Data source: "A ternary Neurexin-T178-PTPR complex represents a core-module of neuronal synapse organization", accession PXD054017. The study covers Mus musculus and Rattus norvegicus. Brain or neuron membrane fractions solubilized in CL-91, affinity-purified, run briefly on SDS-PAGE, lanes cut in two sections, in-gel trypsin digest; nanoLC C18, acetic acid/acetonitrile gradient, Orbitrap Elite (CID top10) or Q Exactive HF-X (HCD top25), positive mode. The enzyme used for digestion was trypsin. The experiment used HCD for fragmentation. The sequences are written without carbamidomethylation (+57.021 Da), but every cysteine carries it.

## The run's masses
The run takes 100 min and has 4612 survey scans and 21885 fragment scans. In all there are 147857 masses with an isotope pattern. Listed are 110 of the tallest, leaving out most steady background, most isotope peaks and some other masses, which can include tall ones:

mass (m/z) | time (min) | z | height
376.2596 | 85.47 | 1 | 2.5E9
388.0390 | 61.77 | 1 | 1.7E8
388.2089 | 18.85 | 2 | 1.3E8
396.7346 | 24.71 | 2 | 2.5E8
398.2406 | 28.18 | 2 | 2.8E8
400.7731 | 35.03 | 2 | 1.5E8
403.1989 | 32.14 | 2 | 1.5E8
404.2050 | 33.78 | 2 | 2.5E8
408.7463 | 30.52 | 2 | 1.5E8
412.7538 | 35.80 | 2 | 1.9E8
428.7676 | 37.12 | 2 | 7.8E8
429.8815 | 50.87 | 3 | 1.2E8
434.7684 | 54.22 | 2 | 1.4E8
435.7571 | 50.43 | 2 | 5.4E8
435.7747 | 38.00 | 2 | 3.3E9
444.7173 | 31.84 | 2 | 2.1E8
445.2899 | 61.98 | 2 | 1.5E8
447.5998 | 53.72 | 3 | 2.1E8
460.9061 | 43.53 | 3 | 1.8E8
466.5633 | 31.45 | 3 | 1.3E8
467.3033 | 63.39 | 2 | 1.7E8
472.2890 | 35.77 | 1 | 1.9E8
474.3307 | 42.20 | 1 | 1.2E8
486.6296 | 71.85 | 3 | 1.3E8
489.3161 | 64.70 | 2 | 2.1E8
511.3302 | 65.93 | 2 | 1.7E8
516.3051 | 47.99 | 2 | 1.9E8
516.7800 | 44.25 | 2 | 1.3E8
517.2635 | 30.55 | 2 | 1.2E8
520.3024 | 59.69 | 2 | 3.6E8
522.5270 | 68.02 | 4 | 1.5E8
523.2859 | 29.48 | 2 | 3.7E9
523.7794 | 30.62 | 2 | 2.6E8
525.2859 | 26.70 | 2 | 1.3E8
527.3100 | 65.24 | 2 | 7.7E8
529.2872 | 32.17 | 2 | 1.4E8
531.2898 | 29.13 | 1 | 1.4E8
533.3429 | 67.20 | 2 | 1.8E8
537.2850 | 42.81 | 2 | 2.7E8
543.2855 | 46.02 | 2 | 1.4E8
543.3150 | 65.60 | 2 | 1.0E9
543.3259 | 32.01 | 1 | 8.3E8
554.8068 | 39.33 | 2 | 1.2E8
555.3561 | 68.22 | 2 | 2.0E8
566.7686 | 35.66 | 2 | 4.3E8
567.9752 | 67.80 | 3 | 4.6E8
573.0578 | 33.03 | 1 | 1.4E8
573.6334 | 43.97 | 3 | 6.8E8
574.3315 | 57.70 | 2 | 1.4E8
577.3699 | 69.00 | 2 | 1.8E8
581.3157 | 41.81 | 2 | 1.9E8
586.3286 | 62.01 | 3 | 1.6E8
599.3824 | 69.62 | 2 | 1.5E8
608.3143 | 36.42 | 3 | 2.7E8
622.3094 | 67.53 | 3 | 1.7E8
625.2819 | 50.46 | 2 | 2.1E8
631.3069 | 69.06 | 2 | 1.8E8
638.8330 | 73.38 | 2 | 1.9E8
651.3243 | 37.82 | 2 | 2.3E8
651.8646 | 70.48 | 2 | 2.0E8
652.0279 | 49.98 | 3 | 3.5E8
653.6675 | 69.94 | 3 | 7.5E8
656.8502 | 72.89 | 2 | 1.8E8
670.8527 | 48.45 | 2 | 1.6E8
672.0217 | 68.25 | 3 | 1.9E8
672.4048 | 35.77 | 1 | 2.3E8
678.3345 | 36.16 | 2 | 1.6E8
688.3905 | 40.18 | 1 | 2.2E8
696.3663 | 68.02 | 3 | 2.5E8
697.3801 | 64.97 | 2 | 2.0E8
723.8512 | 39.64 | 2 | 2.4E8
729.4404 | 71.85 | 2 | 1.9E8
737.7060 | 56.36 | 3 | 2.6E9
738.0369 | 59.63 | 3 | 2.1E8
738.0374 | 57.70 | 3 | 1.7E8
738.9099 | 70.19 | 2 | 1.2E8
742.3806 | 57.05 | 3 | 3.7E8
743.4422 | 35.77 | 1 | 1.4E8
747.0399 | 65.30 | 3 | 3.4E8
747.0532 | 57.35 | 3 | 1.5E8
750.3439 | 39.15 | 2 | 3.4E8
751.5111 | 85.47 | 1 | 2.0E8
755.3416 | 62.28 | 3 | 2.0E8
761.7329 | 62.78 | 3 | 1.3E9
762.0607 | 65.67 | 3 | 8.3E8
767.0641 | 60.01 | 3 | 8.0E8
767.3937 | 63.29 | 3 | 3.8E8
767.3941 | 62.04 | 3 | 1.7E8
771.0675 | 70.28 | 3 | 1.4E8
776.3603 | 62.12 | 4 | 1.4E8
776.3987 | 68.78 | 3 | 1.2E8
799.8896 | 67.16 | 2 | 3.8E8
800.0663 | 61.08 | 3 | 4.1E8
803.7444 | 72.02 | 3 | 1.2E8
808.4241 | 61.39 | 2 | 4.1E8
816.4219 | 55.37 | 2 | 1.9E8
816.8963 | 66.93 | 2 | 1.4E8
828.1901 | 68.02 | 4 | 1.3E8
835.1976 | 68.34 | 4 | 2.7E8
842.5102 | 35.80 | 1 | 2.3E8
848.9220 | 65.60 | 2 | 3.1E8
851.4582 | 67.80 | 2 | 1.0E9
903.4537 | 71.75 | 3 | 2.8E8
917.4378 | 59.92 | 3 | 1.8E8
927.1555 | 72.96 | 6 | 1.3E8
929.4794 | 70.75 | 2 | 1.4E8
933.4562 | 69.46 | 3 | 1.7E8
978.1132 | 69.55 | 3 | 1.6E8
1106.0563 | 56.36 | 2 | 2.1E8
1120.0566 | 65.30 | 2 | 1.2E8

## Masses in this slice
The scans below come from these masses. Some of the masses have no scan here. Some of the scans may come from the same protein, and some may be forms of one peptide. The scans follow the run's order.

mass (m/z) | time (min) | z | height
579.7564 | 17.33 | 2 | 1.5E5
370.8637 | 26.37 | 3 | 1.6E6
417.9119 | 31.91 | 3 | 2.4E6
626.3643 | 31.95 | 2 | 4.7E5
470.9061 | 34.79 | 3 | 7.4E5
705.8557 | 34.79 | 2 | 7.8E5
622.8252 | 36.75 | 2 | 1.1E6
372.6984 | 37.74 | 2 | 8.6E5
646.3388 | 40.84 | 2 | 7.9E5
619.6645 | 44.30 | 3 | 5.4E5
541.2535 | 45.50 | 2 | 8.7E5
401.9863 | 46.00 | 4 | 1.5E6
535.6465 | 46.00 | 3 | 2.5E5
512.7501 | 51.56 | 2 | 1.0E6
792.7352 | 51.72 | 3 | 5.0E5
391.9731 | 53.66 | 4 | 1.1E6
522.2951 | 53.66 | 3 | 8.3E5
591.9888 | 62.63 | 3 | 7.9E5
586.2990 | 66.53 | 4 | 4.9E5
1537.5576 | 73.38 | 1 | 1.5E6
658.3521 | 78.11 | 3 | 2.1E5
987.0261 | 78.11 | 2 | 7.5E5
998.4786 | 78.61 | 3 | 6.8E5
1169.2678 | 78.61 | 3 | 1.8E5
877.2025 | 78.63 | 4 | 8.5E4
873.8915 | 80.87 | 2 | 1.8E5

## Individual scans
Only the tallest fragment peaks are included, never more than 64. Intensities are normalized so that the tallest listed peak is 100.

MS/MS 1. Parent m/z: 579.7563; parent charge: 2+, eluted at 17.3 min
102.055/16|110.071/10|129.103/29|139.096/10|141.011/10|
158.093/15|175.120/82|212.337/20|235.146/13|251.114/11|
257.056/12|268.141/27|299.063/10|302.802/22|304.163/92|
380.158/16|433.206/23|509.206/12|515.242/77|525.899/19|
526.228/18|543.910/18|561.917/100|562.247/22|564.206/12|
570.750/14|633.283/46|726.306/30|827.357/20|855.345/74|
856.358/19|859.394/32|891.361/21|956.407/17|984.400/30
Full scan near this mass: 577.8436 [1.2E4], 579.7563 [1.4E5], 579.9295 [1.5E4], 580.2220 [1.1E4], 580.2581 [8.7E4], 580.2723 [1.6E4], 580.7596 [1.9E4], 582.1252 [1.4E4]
Assignment: [-17.0265]-QREEAEEER
Confidence: very high
From: Family with sequence similarity 171, member B (Fam171b, D3ZTG3, Rattus norvegicus)
Ion assignments: Imm-E = 102.06; y1-NH3 = 158.09; y1 = 175.12; b2-NH3 = 251.11; b2 = 268.14; y2 = 304.16; b3-NH3 = 380.16; y3 = 433.21; b4-NH3 = 509.21; y8-H2O++ = 515.24; b4 = 526.23; y4 = 562.25; p-H2O++ = 570.75; y5 = 633.28; b6 = 726.31; a7 = 827.36; b7 = 855.35; y7 = 891.36; b8 = 984.40

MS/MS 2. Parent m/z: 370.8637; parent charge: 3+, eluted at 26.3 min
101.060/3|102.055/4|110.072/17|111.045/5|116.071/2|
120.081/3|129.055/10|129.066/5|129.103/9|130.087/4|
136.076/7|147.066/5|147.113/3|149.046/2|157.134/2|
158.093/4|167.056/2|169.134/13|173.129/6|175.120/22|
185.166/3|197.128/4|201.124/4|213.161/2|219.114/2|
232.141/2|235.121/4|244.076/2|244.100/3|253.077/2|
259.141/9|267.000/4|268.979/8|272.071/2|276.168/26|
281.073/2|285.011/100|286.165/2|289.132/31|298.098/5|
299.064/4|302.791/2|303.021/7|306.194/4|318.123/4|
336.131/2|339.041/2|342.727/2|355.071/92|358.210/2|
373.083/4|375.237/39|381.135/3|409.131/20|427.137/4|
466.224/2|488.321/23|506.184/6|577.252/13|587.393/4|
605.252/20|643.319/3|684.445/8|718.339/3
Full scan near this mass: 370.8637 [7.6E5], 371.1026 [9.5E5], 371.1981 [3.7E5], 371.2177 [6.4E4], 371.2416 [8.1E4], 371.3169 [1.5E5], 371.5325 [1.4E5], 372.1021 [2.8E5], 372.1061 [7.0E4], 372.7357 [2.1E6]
Assignment: ECHPVLVTR
Confidence: very high
From: Transmembrane protein 130 (Tmem130, A0ABK0M060, Rattus norvegicus)
Ion assignments: a1 = 102.06; Imm-H = 110.07; y1-NH3 = 158.09; y1 = 175.12; y2-NH3 = 259.14; b2-H2O = 272.07; y2 = 276.17; y6++ = 342.73; y3-NH3 = 358.21; y3 = 375.24; b3-H2O = 409.13; b3 = 427.14; y4 = 488.32; b4-H2O = 506.18; y5 = 587.39; b5-H2O = 605.25; y6 = 684.45; b6-H2O = 718.34

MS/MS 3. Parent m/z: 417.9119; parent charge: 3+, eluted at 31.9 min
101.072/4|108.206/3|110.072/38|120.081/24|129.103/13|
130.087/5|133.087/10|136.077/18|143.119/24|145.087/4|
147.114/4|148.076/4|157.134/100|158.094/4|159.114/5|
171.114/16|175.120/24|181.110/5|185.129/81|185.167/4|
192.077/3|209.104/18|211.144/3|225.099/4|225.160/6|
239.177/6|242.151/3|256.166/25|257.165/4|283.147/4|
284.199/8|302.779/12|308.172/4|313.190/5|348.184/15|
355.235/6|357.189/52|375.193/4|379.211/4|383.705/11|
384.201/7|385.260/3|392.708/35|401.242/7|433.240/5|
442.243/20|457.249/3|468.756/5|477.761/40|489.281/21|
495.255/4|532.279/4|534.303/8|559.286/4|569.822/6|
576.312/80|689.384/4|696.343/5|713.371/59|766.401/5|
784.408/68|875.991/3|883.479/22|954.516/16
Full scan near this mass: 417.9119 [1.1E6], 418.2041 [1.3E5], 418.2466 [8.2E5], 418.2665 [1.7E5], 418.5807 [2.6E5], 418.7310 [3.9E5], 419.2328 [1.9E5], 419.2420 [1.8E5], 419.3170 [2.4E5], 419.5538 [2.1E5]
Assignment: LAIAVAHSSQVR
Confidence: very high
From: Leucine-rich repeat-containing protein 73 (Lrrc73, Q587K4, Rattus norvegicus)
Ion assignments: Imm-Q = 101.07; Imm-H = 110.07; internal AV-CO = 143.12; a2 = 157.13; y1-NH3 = 158.09; internal AV = 171.11; y1 = 175.12; internal AH-CO = 181.11; b2 = 185.13; internal AH = 209.10; internal HS = 225.10; internal AVA = 242.15; internal AIA = 256.17; y2-NH3 = 257.17; internal IAV = 284.20; internal VAH = 308.17; y6-H2O++ = 348.18; internal AIAV = 355.24; y6++ = 357.19; internal AVAH = 379.21; y7-H2O++ = 383.71; y7++ = 392.71; y8-H2O++ = 433.24; y8++ = 442.24; y9-H2O++ = 468.76; y9++ = 477.76; y4 = 489.28; y10++ = 534.30; y5-NH3 = 559.29; y11++ = 569.82; y5 = 576.31; y6-NH3 = 696.34; y6 = 713.37; y7-H2O = 766.40; y7 = 784.41; y8 = 883.48; y9 = 954.52

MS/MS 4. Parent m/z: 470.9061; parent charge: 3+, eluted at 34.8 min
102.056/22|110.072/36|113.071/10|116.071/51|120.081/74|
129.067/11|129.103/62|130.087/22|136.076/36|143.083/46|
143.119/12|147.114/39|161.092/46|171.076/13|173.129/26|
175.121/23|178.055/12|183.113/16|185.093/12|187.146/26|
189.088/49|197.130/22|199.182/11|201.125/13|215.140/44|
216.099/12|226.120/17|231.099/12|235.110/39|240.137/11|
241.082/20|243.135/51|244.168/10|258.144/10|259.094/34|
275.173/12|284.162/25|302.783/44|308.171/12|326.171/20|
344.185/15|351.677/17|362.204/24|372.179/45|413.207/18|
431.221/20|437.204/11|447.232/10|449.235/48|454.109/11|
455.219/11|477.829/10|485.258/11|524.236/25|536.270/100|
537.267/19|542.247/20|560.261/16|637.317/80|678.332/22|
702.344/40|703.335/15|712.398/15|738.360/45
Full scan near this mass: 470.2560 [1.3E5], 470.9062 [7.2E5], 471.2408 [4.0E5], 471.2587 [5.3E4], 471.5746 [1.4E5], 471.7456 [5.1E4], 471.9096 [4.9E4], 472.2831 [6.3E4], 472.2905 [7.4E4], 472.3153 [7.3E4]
Assignment: STIEEITTSSSQK
Confidence: very high
From: Alpha-internexin (Ina, P23565, Rattus norvegicus)
Ion assignments: Imm-E = 102.06; y1-H2O = 129.10; y1-NH3 = 130.09; y1 = 147.11; a2 = 161.09; b2-H2O = 171.08; b2 = 189.09; y2-NH3 = 258.14; y2 = 275.17; b3-H2O = 284.16; internal TIE-H2O = 326.17; internal TIE = 344.19; y3 = 362.20; internal IEE = 372.18; b4-H2O = 413.21; b4 = 431.22; y4 = 449.24; y5 = 536.27; b5-H2O = 542.25; b5 = 560.26; y6 = 637.32; y7 = 738.36

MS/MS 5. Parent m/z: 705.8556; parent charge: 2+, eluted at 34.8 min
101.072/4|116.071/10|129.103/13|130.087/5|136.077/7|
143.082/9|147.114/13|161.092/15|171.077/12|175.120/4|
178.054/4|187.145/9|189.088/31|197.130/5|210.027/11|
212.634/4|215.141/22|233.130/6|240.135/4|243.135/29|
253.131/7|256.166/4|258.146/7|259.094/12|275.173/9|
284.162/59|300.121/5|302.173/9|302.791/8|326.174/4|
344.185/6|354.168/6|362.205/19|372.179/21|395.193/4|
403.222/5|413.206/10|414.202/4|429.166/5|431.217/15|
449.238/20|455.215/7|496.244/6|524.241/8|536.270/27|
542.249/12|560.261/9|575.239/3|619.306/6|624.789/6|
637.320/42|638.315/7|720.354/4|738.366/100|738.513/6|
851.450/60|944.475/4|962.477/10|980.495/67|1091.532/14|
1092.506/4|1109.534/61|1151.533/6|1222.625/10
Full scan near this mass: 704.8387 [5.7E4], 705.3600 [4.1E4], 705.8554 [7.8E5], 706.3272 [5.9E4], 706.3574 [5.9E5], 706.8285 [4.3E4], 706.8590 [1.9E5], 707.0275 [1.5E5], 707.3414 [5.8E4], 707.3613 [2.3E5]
The same neutral mass as scan 4, at another charge and at about the same time. Shared peaks include that scan's b5, y1, y2, y3, y4, y5, y6 and y7.
Assignment: STIEEITTSSSQK
Confidence: very high
From: Alpha-internexin (Ina, P23565, Rattus norvegicus)
Ion assignments: Imm-Q = 101.07; y1-H2O = 129.10; y1-NH3 = 130.09; y1 = 147.11; a2 = 161.09; b2-H2O = 171.08; internal TI-CO = 187.15; b2 = 189.09; internal TI-H2O = 197.13; internal TI = 215.14; internal IE = 243.14; y2-NH3 = 258.15; internal EE = 259.09; y2 = 275.17; b3-H2O = 284.16; b3 = 302.17; internal TIE-H2O = 326.17; internal TIE = 344.19; internal IEE-H2O = 354.17; y3 = 362.21; internal IEE = 372.18; a4 = 403.22; b4-H2O = 413.21; b4 = 431.22; y4 = 449.24; y5 = 536.27; b5-H2O = 542.25; b5 = 560.26; y6-H2O = 619.31; y6 = 637.32; y7-H2O = 720.35; y7 = 738.37; y8 = 851.45; b9 = 962.48; y9 = 980.50; y10-H2O = 1091.53; y10-NH3 = 1092.51; y10 = 1109.53; y11 = 1222.63

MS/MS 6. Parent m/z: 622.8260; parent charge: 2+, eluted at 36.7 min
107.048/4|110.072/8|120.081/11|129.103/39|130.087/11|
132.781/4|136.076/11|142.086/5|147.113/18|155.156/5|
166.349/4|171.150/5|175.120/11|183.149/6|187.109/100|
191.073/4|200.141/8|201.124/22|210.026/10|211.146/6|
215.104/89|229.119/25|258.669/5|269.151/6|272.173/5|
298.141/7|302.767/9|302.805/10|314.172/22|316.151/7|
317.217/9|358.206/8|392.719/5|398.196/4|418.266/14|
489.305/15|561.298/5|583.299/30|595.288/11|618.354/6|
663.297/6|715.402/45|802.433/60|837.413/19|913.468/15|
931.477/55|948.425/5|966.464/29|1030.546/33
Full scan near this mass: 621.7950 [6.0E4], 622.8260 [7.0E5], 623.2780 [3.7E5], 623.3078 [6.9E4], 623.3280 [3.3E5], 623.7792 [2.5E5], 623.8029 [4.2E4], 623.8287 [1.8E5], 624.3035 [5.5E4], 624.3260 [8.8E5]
Assignment: DVVESPEATGLK
Confidence: very high
From: Transmembrane protein 130 (Tmem130, A0ABK0M060, Rattus norvegicus)
Ion assignments: y1-H2O = 129.10; y1-NH3 = 130.09; y1 = 147.11; a2 = 187.11; internal VE-CO = 201.12; b2 = 215.10; internal VE = 229.12; internal PEA = 298.14; b3 = 314.17; internal VES = 316.15; y3 = 317.22; y7++ = 358.21; y8-H2O++ = 392.72; y4 = 418.27; y5 = 489.31; y6 = 618.35; y7 = 715.40; y8 = 802.43; y9-H2O = 913.47; y9 = 931.48; y10 = 1030.55

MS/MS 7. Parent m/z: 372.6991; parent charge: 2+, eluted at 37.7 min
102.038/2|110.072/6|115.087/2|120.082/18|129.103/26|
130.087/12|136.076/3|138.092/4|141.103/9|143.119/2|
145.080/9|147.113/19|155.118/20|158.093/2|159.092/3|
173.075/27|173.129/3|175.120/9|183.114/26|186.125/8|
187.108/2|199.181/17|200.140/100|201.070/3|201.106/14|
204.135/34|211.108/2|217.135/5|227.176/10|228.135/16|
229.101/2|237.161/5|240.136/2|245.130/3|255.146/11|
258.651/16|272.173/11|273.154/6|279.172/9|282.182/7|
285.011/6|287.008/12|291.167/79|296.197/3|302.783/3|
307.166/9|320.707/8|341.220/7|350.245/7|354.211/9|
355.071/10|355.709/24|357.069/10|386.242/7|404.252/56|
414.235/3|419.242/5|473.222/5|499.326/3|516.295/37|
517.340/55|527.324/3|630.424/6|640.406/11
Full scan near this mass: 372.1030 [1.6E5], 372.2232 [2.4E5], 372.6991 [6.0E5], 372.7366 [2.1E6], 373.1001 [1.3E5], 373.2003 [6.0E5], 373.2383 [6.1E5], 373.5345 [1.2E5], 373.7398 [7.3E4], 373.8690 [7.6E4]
Assignment: unidentified

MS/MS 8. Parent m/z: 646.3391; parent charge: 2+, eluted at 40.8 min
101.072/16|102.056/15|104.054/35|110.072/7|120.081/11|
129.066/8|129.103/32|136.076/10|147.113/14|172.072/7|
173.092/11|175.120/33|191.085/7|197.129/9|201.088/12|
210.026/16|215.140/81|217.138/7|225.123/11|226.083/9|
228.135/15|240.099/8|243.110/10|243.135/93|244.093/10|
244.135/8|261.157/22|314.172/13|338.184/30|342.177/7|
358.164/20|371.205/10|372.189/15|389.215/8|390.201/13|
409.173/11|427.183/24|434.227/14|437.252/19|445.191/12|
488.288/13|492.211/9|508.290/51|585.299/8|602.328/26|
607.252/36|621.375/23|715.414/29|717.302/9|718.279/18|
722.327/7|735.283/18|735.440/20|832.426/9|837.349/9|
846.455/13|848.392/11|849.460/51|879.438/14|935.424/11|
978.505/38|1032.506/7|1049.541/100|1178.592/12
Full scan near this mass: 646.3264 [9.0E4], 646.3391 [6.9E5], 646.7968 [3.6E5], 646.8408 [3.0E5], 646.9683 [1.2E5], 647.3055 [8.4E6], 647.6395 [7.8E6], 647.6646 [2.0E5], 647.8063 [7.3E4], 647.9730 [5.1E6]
Assignment: LEAENNLAVYR
Confidence: very high
From: Glial fibrillary acidic protein (Gfap, P47819, Rattus norvegicus)
Ion assignments: Imm-E = 102.06; Imm-Y = 136.08; internal EA-CO = 173.09; y1 = 175.12; internal EA = 201.09; a2 = 215.14; b2-H2O = 225.12; internal EN-H2O = 226.08; internal NL = 228.14; b2 = 243.14; internal EN = 244.09; b3 = 314.17; y2 = 338.18; internal NNL = 342.18; y3 = 437.25; y4 = 508.29; y5 = 621.38; y7 = 849.46; y8 = 978.51; y9-NH3 = 1032.51; y9 = 1049.54; y10 = 1178.59
Apparently also in the isolation window: MSM[+15.9949]KEVDEQMLNVQNK, 3+, precursor 647.31. Ions: y1 = 147.11; y2 = 261.16; y3 = 389.22; y4 = 488.29; y5 = 602.33; y6 = 715.41; b6 = 722.33; b7 = 837.35; y7 = 846.46

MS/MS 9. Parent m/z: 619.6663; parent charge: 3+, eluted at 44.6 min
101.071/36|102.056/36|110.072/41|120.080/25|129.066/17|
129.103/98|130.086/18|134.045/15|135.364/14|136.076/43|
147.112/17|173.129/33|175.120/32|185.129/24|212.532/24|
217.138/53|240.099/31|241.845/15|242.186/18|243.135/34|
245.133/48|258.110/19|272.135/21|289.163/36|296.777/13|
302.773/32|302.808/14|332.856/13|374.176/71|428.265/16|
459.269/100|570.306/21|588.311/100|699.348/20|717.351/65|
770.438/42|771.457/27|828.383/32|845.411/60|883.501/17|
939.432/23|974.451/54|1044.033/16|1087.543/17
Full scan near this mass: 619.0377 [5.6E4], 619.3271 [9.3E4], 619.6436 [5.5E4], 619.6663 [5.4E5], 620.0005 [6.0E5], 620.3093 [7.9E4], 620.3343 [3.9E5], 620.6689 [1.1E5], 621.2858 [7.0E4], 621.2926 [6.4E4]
Assignment: LKAIEQSIEQEEGLNR
Confidence: very high
From: Syntaxin-1B (Stx1b, P61264, Mus musculus)
Ion assignments: Imm-Q = 101.07; Imm-E = 102.06; y1 = 175.12; internal AI = 185.13; internal EQ-H2O = 240.10; b2 = 242.19; internal IE = 243.14; internal EQ = 258.11; y2-NH3 = 272.14; y2 = 289.16; y4 = 459.27; y5-H2O = 570.31; y5 = 588.31; y6-H2O = 699.35; y6 = 717.35; b7 = 770.44; y7-NH3 = 828.38; y7 = 845.41; y8 = 974.45; y9 = 1087.54

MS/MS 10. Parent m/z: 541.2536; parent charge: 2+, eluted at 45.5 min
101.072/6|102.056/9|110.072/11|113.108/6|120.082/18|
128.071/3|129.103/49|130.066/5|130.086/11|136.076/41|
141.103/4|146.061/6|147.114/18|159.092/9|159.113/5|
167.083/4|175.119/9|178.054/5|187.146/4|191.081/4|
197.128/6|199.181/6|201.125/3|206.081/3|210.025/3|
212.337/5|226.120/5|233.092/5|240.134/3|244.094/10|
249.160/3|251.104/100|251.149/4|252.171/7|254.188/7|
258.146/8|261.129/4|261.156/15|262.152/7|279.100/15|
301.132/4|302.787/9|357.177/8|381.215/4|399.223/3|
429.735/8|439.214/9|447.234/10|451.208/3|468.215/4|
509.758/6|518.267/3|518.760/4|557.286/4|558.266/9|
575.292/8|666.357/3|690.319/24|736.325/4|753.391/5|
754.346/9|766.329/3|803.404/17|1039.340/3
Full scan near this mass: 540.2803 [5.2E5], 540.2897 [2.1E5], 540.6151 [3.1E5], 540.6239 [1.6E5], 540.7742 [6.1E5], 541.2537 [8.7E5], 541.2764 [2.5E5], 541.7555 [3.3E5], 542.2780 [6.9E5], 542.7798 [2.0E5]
Assignment: DYIDQWNK
Confidence: very high
From: Mitogen-activated protein kinase 10 (Mapk10, P49187, Rattus norvegicus) (or a close relative)
Ion assignments: Imm-Q = 101.07; y1-H2O = 129.10; y1-NH3 = 130.09; Imm-Y = 136.08; y1 = 147.11; Imm-W = 159.09; internal DQ = 244.09; a2 = 251.10; y2 = 261.16; b2 = 279.10; internal WN = 301.13; internal IDQ = 357.18; y3 = 447.23; y4-H2O = 557.29; y4-NH3 = 558.27; y4 = 575.29; y5 = 690.32; y6 = 803.40

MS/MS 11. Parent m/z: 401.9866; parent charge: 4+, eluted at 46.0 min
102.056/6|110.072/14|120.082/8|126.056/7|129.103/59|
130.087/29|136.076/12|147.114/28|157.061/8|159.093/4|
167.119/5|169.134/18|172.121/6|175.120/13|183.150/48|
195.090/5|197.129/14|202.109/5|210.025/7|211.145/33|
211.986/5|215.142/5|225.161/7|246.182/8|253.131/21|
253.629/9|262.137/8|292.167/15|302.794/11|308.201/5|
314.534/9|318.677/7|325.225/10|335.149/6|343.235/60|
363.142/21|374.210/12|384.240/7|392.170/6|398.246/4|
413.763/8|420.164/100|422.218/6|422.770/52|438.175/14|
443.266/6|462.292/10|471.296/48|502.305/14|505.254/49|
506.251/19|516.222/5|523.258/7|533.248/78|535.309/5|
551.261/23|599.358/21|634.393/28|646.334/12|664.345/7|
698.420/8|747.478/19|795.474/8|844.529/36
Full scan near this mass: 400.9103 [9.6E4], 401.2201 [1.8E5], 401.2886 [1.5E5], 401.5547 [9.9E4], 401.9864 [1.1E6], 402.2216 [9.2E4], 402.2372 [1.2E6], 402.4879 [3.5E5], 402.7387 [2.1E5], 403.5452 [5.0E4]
Assignment: ENHGLLPPLYKPVK
Confidence: very high
From: Transmembrane protein 130 (Tmem130, A0ABK0M060, Rattus norvegicus)
Ion assignments: a1 = 102.06; Imm-H = 110.07; y1-H2O = 129.10; y1-NH3 = 130.09; Imm-Y = 136.08; y1 = 147.11; internal PV-CO = 169.13; y3++ = 172.12; internal LP-CO = 183.15; internal HG = 195.09; internal PV = 197.13; internal LP = 211.15; y2 = 246.18; internal YK = 292.17; y8+++ = 314.53; y3-H2O = 325.23; y3 = 343.24; b3-H2O = 363.14; internal PLY = 374.21; b4-H2O = 420.16; internal NHGL = 422.22; y7++ = 422.77; b4 = 438.18; y8++ = 471.30; internal PLYK = 502.31; b5-H2O = 533.25; b5 = 551.26; internal PPLYK = 599.36; y5 = 634.39; b6-H2O = 646.33; b6 = 664.35; y6 = 747.48; y7 = 844.53

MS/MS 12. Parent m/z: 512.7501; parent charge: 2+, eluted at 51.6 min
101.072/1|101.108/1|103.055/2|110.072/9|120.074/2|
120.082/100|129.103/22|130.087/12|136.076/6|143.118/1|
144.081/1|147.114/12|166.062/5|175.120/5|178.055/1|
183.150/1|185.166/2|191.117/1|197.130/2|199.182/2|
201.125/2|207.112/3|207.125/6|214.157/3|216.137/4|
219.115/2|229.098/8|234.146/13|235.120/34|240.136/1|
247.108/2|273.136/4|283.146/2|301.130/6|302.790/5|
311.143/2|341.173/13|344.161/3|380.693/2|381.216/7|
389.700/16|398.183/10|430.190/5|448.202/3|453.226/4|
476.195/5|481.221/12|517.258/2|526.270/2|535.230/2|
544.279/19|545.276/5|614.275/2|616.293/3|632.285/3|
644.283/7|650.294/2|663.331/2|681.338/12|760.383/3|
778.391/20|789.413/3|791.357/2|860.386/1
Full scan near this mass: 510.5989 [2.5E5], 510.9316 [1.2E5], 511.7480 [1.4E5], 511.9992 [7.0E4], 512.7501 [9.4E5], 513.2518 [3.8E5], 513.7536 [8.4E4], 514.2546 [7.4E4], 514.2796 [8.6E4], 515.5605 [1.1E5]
Assignment: [+27.9949]-AFPHYFSK
Confidence: high
From: Cytochrome b-c1 complex subunit 8 (Uqcrq, Q7TQ16, Rattus norvegicus)
Ion assignments: Imm-K = 101.11; Imm-H = 110.07; Imm-F = 120.08; y1-H2O = 129.10; y1-NH3 = 130.09; Imm-Y = 136.08; y1 = 147.11; internal PH-CO = 207.13; y2-H2O = 216.14; a2 = 219.12; b2-H2O = 229.10; y2 = 234.15; internal PH = 235.12; b2 = 247.11; internal HY-CO = 273.14; internal YF-CO = 283.15; internal HY = 301.13; internal YF = 311.14; y5++ = 341.17; b3 = 344.16; y6-H2O++ = 380.69; y3 = 381.22; y6++ = 389.70; internal PHY = 398.18; internal HYF = 448.20; a4 = 453.23; b4 = 481.22; y4-H2O = 526.27; internal HYFS = 535.23; y4 = 544.28; a5 = 616.29; internal PHYFS = 632.29; b5 = 644.28; y5-H2O = 663.33; y5 = 681.34; y6-H2O = 760.38; y6 = 778.39; b6 = 791.36

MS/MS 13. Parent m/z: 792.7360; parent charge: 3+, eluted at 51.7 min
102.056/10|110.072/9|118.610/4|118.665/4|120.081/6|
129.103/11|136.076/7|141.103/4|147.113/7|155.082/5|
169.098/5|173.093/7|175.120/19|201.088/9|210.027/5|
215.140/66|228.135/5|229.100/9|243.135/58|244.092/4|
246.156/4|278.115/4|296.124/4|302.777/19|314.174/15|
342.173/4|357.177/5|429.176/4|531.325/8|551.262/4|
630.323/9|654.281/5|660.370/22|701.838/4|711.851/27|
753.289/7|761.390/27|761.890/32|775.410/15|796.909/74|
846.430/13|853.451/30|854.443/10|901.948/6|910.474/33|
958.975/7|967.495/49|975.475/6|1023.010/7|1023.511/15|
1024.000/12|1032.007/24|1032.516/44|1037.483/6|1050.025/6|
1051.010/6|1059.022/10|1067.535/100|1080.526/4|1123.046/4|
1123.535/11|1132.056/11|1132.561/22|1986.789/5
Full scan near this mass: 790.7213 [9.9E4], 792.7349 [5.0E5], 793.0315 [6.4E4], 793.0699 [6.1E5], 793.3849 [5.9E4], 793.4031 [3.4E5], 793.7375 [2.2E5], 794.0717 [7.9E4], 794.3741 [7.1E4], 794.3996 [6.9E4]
Against scan 8, the neutral mass is about 1084.52 Da heavier. Recurring here: that scan's b2, b3 and y1.
Assignment: LEAENNLAVYRQEADEATLAR
Confidence: very high
From: Glial fibrillary acidic protein (Gfap, P47819, Rattus norvegicus)
Ion assignments: Imm-E = 102.06; Imm-Y = 136.08; internal AT-H2O = 155.08; internal AT = 173.09; y1 = 175.12; internal EA = 201.09; a2 = 215.14; internal NL = 228.14; b2 = 243.14; internal EN = 244.09; y2 = 246.16; b3 = 314.17; internal AENN = 429.18; y5 = 531.33; y11++ = 630.32; b6-NH3 = 654.28; y6 = 660.37; y12++ = 711.85; y13++ = 761.39; y13++ isotope = 761.89; y14++ = 796.91; y8 = 846.43; y15++ = 853.45; y16++ = 910.47; y17-NH3++ = 958.98; y17++ = 967.50; y9 = 975.48; y18-H2O++ = 1023.01; y18-NH3++ = 1023.51; y18++ = 1032.01; y18++ isotope = 1032.52; y19-NH3++ = 1059.02; y19++ = 1067.54; y20-H2O++ = 1123.05; y20-NH3++ = 1123.54; y20++ = 1132.06; y20++ isotope = 1132.56

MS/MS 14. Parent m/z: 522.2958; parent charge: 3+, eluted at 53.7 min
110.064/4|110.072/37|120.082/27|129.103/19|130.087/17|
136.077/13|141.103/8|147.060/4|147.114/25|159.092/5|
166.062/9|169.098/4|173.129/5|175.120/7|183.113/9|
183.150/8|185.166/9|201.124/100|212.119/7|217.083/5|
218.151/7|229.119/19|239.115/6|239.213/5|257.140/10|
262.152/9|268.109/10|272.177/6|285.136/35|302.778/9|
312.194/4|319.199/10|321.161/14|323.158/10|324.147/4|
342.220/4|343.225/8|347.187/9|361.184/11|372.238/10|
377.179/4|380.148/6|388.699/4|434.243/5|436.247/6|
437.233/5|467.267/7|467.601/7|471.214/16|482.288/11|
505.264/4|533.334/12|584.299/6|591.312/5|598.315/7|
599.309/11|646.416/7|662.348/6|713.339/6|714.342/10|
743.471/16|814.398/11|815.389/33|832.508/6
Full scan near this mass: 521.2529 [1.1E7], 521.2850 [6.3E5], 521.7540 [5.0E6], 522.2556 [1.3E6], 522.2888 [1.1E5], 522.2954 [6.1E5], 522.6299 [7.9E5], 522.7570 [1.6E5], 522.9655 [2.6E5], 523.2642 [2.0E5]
Assignment: FHWIHTPLTLTAK
Confidence: very high
From: Transmembrane protein 130 (Tmem130, A0ABK0M060, Rattus norvegicus)
Ion assignments: Imm-H = 110.07; Imm-F = 120.08; y1-H2O = 129.10; y1-NH3 = 130.09; y1 = 147.11; Imm-W = 159.09; y2-NH3 = 201.12; y2 = 218.15; internal HT = 239.12; a2 = 257.14; b2 = 285.14; internal TPL = 312.19; y3 = 319.20; internal HW = 324.15; b5++ = 361.18; y7++ = 372.24; internal HWI = 437.23; b3 = 471.21; y9-H2O++ = 482.29; y5 = 533.33; b4 = 584.30; y6 = 646.42; y7 = 743.47

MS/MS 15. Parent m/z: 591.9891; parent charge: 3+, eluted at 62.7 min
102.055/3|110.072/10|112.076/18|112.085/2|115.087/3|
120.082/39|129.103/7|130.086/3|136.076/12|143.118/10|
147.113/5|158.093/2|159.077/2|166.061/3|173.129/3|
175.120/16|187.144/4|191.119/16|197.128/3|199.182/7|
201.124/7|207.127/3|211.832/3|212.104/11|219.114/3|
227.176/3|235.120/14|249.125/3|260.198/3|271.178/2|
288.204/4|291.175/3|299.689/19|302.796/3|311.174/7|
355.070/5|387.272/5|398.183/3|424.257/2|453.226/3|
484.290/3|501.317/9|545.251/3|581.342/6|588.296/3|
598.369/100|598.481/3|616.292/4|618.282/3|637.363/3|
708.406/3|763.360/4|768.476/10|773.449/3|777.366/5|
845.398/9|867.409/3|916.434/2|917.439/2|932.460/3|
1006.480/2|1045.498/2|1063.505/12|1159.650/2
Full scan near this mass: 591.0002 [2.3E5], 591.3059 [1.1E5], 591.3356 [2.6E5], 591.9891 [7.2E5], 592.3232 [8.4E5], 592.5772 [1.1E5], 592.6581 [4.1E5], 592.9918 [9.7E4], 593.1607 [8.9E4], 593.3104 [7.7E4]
Assignment: unassigned

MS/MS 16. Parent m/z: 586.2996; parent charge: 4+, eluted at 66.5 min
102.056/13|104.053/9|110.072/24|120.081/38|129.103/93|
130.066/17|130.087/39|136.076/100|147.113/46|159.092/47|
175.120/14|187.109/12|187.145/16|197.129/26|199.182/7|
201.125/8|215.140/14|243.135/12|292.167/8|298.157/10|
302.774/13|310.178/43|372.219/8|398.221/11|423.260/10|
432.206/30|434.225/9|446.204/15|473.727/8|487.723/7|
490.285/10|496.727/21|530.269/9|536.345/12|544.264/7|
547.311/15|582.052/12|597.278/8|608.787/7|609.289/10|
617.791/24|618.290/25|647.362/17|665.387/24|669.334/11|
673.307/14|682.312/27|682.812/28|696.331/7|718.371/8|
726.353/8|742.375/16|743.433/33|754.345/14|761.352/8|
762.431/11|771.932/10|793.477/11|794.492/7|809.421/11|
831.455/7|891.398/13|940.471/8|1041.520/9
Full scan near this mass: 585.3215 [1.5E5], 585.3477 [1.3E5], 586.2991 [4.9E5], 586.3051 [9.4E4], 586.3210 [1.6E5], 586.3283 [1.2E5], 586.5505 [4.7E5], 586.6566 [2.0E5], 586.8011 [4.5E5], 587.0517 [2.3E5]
Assignment: [-17.0265]-QLDEREHTIEEWKELIYK
Confidence: very high
From: Mitogen-activated protein kinase 10 (Mapk10, P49187, Rattus norvegicus) (or a close relative)
Ion assignments: Imm-E = 102.06; Imm-H = 110.07; y1-H2O = 129.10; y1-NH3 = 130.09; Imm-Y = 136.08; y1 = 147.11; Imm-W = 159.09; internal TI-CO = 187.15; a2 = 197.13; internal TI = 215.14; internal IE = 243.14; y2-H2O = 292.17; y2 = 310.18; y3 = 423.26; b7++ = 446.20; b8-H2O++ = 487.72; y7++ = 490.29; b8++ = 496.73; y16++++ = 530.27; y4 = 536.35; b9-H2O++ = 544.26; b10-H2O++ = 608.79; b10-H2O++ isotope = 609.29; b10++ = 617.79; b10++ isotope = 618.29; y5 = 665.39; b11-H2O++ = 673.31; b11++ = 682.31; b11++ isotope = 682.81; b6 = 754.35; y6 = 793.48; b7 = 891.40

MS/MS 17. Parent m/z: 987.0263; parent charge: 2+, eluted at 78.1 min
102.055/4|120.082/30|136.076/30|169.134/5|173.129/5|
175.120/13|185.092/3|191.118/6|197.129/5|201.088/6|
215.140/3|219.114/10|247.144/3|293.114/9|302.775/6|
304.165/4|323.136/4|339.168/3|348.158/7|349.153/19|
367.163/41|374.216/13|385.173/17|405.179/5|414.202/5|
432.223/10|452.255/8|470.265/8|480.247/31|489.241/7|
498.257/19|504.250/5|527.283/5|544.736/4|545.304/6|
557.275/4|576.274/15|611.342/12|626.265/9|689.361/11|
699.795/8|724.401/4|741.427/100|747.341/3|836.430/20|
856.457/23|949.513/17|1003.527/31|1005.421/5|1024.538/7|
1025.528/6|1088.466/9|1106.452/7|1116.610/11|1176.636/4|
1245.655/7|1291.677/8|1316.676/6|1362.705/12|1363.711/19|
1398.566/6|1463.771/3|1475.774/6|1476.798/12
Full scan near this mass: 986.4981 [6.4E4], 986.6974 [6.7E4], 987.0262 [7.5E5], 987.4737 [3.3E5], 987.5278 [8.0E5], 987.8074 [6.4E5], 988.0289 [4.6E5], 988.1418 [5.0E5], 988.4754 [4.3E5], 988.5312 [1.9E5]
Assignment: [-17.0265]-QATTIIADNIIFLSDQAR
Confidence: very high
From: Single-stranded DNA-binding protein, mitochondrial (Ssbp1, P28042, Rattus norvegicus)
Ion assignments: Imm-F = 120.08; y1 = 175.12; b4-H2O = 367.16; y3 = 374.22; b4 = 385.17; internal IADN = 414.20; a5 = 470.27; b5-H2O = 480.25; y4 = 489.24; b5 = 498.26; y5 = 576.27; b6 = 611.34; y6 = 689.36; y7 = 836.43; y8 = 949.51; b10 = 1024.54; y10 = 1176.64; y11 = 1291.68; y12 = 1362.71; y12 isotope = 1363.71; y13 = 1475.77
Apparently also in the isolation window: TVGM[+15.9949]VAGDEETYEVFAELFDPVIQER, 3+, precursor 987.47. Ions: y2 = 304.17; b4 = 405.18; y3 = 432.22; b5 = 504.25; y4 = 545.30; y6 = 741.43; b8 = 747.34; y7 = 856.46; y8 = 1003.53; b10 = 1005.42; y9 = 1116.61; y10 = 1245.66

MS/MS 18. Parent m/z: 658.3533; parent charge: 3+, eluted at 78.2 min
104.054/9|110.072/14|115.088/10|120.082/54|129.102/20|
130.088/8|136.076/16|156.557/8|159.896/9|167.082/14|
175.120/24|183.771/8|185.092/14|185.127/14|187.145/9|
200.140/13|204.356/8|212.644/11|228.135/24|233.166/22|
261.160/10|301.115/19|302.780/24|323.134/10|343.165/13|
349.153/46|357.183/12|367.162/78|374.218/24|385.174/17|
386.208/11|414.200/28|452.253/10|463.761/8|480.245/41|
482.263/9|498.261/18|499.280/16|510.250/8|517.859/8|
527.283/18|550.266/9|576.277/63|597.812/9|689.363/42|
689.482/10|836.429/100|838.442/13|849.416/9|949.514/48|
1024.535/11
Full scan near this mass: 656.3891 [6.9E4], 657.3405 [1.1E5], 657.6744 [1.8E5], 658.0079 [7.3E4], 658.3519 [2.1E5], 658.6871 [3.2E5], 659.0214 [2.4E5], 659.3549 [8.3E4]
The same neutral mass as scan 17, at another charge and at about the same time. Shared peaks include that scan's b5, b10, y1, y3, y5, y6, y7 and y8.
Assignment: [-17.0265]-QATTIIADNIIFLSDQAR
Confidence: high
From: Single-stranded DNA-binding protein, mitochondrial (Ssbp1, P28042, Rattus norvegicus)
Ion assignments: Imm-F = 120.08; y1 = 175.12; internal IA = 185.13; internal NI-CO = 200.14; internal NI = 228.14; internal IF-CO = 233.17; internal IF = 261.16; internal ADN = 301.12; internal DNI = 343.17; b4-H2O = 367.16; y3 = 374.22; b4 = 385.17; internal IADN = 414.20; b5-H2O = 480.25; b5 = 498.26; y5 = 576.28; y6 = 689.36; y7 = 836.43; y8 = 949.51; b10 = 1024.54

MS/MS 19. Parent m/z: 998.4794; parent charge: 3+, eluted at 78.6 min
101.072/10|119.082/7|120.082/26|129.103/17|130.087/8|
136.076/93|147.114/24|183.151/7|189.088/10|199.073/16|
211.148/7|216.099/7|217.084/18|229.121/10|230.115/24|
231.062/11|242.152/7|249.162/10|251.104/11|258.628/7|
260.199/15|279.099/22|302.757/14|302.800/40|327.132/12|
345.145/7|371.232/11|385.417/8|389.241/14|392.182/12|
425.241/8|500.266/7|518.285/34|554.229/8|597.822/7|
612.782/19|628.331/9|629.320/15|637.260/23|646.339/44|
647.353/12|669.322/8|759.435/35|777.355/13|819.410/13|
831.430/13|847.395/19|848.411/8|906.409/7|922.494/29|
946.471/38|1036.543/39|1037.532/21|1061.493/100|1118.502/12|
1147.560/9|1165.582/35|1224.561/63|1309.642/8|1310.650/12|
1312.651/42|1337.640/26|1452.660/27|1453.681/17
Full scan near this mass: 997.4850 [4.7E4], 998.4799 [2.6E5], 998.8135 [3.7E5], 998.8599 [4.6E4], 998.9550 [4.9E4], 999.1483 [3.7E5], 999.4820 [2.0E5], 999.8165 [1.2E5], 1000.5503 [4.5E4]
Assignment: DDSYRPIVDYIDTQFENYLQEELK
Confidence: very high
From: Septin-8 (Septin8, B0BNF1, Rattus norvegicus)
Ion assignments: Imm-Q = 101.07; Imm-F = 120.08; y1-H2O = 129.10; y1-NH3 = 130.09; Imm-Y = 136.08; y1 = 147.11; internal DT-CO = 189.09; internal DT-H2O = 199.07; internal DT = 217.08; internal ID = 229.12; internal TQ = 230.12; b2 = 231.06; internal LQ = 242.15; internal SY = 251.10; y2 = 260.20; internal DY = 279.10; internal DTQ-H2O = 327.13; internal DTQ = 345.15; y3-H2O = 371.23; y3 = 389.24; internal DYI = 392.18; internal PIVD = 425.24; y4-H2O = 500.27; y4 = 518.29; internal FENY = 554.23; b10++ = 612.78; y5-H2O = 628.33; y5-NH3 = 629.32; b5 = 637.26; y5 = 646.34; b11++ = 669.32; y6 = 759.44; b13++ = 777.36; b7 = 847.40; b15-NH3++ = 906.41; y7 = 922.49; b8 = 946.47; y8 = 1036.54; b9 = 1061.49; y9-H2O = 1147.56; y9 = 1165.58; b10 = 1224.56; a11 = 1309.64; a11 isotope = 1310.65; y10 = 1312.65; b11 = 1337.64; b12 = 1452.66

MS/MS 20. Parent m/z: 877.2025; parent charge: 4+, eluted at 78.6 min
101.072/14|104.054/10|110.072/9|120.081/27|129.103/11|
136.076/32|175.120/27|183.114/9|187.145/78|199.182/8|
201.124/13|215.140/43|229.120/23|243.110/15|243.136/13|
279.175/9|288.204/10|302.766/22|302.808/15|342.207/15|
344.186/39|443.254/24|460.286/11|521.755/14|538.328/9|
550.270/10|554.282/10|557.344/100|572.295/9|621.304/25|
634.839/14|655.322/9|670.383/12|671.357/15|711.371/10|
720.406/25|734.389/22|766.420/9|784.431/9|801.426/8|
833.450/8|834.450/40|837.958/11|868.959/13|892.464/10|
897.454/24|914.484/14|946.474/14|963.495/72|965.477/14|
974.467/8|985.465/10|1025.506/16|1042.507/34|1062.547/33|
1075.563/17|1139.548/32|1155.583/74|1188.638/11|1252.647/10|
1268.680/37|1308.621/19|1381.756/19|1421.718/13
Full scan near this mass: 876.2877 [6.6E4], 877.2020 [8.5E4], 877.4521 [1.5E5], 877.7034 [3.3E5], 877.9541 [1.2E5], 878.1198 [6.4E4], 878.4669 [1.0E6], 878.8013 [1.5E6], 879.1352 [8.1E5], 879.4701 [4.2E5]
Assignment: TLEVLDLEGTGLTNQSAQTLLDMVENYPTALR
Confidence: very high
From: Leucine-rich repeat-containing protein 73 (Lrrc73, Q587K4, Rattus norvegicus)
Ion assignments: Imm-Q = 101.07; Imm-M = 104.05; Imm-Y = 136.08; y1 = 175.12; a2 = 187.15; internal EV-CO = 201.12; b2 = 215.14; internal EV = 229.12; internal NQ = 243.11; internal LE = 243.14; y5++ = 279.18; y2 = 288.20; y3-NH3 = 342.21; b3 = 344.19; b4 = 443.25; y4 = 460.29; b5-H2O = 538.33; y5 = 557.34; b6 = 671.36; y12++ = 711.37; y6 = 720.41; b7-H2O = 766.42; b7 = 784.43; y7 = 834.45; y8-NH3 = 946.47; y8 = 963.50; y18++ = 1025.51; y9 = 1062.55; y11 = 1308.62; y12 = 1421.72

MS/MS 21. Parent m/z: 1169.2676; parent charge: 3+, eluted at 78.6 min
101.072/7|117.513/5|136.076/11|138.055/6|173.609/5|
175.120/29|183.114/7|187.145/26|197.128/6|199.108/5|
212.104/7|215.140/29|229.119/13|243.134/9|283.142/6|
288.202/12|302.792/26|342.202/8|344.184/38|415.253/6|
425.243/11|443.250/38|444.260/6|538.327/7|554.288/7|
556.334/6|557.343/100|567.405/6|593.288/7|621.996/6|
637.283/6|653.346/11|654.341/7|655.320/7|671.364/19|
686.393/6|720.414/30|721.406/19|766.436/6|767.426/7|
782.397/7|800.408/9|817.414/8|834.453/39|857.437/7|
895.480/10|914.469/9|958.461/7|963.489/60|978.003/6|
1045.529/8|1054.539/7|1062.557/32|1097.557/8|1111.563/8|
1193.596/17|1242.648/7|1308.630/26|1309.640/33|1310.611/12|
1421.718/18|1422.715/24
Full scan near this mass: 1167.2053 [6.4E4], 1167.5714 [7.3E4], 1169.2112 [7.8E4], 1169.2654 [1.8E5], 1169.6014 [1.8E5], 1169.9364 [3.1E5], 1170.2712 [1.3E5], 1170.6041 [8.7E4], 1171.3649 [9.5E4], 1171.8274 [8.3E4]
Same neutral mass as scan 20, in a different charge state and at about the same time. Recurring here: that scan's y2, y5, y6, y7, y8, y9, y11 and y12.
Assignment: TLEVLDLEGTGLTNQSAQTLLDMVENYPTALR
Confidence: high
From: Leucine-rich repeat-containing protein 73 (Lrrc73, Q587K4, Rattus norvegicus)
Ion assignments: Imm-Q = 101.07; Imm-Y = 136.08; y1 = 175.12; a2 = 187.15; b2-H2O = 197.13; internal PT = 199.11; b2 = 215.14; internal EV = 229.12; internal LE = 243.13; y2 = 288.20; internal LEV = 342.20; b3 = 344.18; a4 = 415.25; b4-H2O = 425.24; b4 = 443.25; b5-H2O = 538.33; b5 = 556.33; y5 = 557.34; b6-H2O = 653.35; b6 = 671.36; y6 = 720.41; b7-H2O = 766.44; y7-NH3 = 817.41; y7 = 834.45; b8-H2O = 895.48; y8 = 963.49; y9-NH3 = 1045.53; y9 = 1062.56; y10 = 1193.60; y11 = 1308.63; y11 isotope = 1309.64; y12 = 1421.72; y12 isotope = 1422.72

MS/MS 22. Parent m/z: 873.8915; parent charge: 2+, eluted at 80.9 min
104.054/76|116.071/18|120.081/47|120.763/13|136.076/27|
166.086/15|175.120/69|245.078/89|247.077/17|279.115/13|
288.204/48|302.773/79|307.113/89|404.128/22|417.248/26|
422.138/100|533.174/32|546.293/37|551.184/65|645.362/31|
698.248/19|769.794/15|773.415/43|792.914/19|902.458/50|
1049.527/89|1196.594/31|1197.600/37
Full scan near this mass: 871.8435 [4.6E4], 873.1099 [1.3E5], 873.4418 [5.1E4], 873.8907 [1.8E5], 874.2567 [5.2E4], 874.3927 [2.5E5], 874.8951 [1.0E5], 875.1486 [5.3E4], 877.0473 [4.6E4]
Assignment: [+27.9949]-FMDEFFEQVEEIR
Confidence: high
From: Syntaxin-1B (Stx1b, P61264, Mus musculus) (or a close relative)
Ion assignments: Imm-M = 104.05; Imm-F = 120.08; y1 = 175.12; internal DE = 245.08; internal MD = 247.08; a2 = 279.12; y2 = 288.20; b2 = 307.11; b3-H2O = 404.13; y3 = 417.25; b3 = 422.14; b4-H2O = 533.17; y4 = 546.29; b4 = 551.18; y5 = 645.36; b5 = 698.25; y6 = 773.42; y7 = 902.46; y8 = 1049.53; y9 = 1196.59; y9 isotope = 1197.60

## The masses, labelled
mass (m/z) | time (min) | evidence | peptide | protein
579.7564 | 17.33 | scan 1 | [-17.0265]-QREEAEEER | Fam171b
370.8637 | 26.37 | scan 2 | ECHPVLVTR | Tmem130
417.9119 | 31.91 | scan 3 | LAIAVAHSSQVR | Lrrc73
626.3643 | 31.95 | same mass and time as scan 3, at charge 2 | LAIAVAHSSQVR | Lrrc73
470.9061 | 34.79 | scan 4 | STIEEITTSSSQK | Ina
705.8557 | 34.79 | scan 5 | STIEEITTSSSQK | Ina
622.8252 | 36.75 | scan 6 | DVVESPEATGLK | Tmem130
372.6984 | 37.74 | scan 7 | no label | -
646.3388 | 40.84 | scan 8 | LEAENNLAVYR | Gfap
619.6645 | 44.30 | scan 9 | LKAIEQSIEQEEGLNR | Stx1b
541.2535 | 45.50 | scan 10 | DYIDQWNK | Mapk10 (or a close relative)
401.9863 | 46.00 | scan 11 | ENHGLLPPLYKPVK | Tmem130
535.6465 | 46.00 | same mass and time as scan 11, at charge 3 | ENHGLLPPLYKPVK | Tmem130
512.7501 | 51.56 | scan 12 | [+27.9949]-AFPHYFSK | Uqcrq
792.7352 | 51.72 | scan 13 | LEAENNLAVYRQEADEATLAR | Gfap
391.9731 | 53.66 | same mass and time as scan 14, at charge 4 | FHWIHTPLTLTAK | Tmem130
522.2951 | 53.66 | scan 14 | FHWIHTPLTLTAK | Tmem130
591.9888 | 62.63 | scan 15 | no label | -
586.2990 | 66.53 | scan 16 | [-17.0265]-QLDEREHTIEEWKELIYK | Mapk10 (or a close relative)
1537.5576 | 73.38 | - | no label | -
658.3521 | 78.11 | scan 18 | [-17.0265]-QATTIIADNIIFLSDQAR | Ssbp1
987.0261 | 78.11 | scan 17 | [-17.0265]-QATTIIADNIIFLSDQAR | Ssbp1
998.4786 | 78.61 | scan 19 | DDSYRPIVDYIDTQFENYLQEELK | Septin8
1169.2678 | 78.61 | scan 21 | TLEVLDLEGTGLTNQSAQTLLDMVENYPTALR | Lrrc73
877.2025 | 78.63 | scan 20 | TLEVLDLEGTGLTNQSAQTLLDMVENYPTALR | Lrrc73
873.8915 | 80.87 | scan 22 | [+27.9949]-FMDEFFEQVEEIR | Stx1b (or a close relative)

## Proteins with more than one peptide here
- Scans 2, 6, 11 and 14: 4 peptides of Transmembrane protein 130 (Tmem130, A0ABK0M060, Rattus norvegicus). These scans cover residues 96-108, 312-320, 394-405 and 429-442 of its 446 residues.
- Scans 3, 20 and 21: 2 peptides of Leucine-rich repeat-containing protein 73 (Lrrc73, Q587K4, Rattus norvegicus). These scans cover residues 165-176 and 202-233 of its 316 residues.
- Scans 8 and 13: 2 peptides of Glial fibrillary acidic protein (Gfap, P47819, Rattus norvegicus). These scans cover residues 161-181 of its 430 residues.
- Scans 9 and 22: 2 peptides of Syntaxin-1B (Stx1b, P61264, Mus musculus). These scans cover residues 28-40 and 92-107 of its 288 residues. 1 of the peptides could also come from a close relative.
- Scans 10 and 16: 2 peptides of Mitogen-activated protein kinase 10 (Mapk10, P49187, Rattus norvegicus). These scans cover residues 267-274 and 379-396 of its 464 residues. Each could also come from a close relative.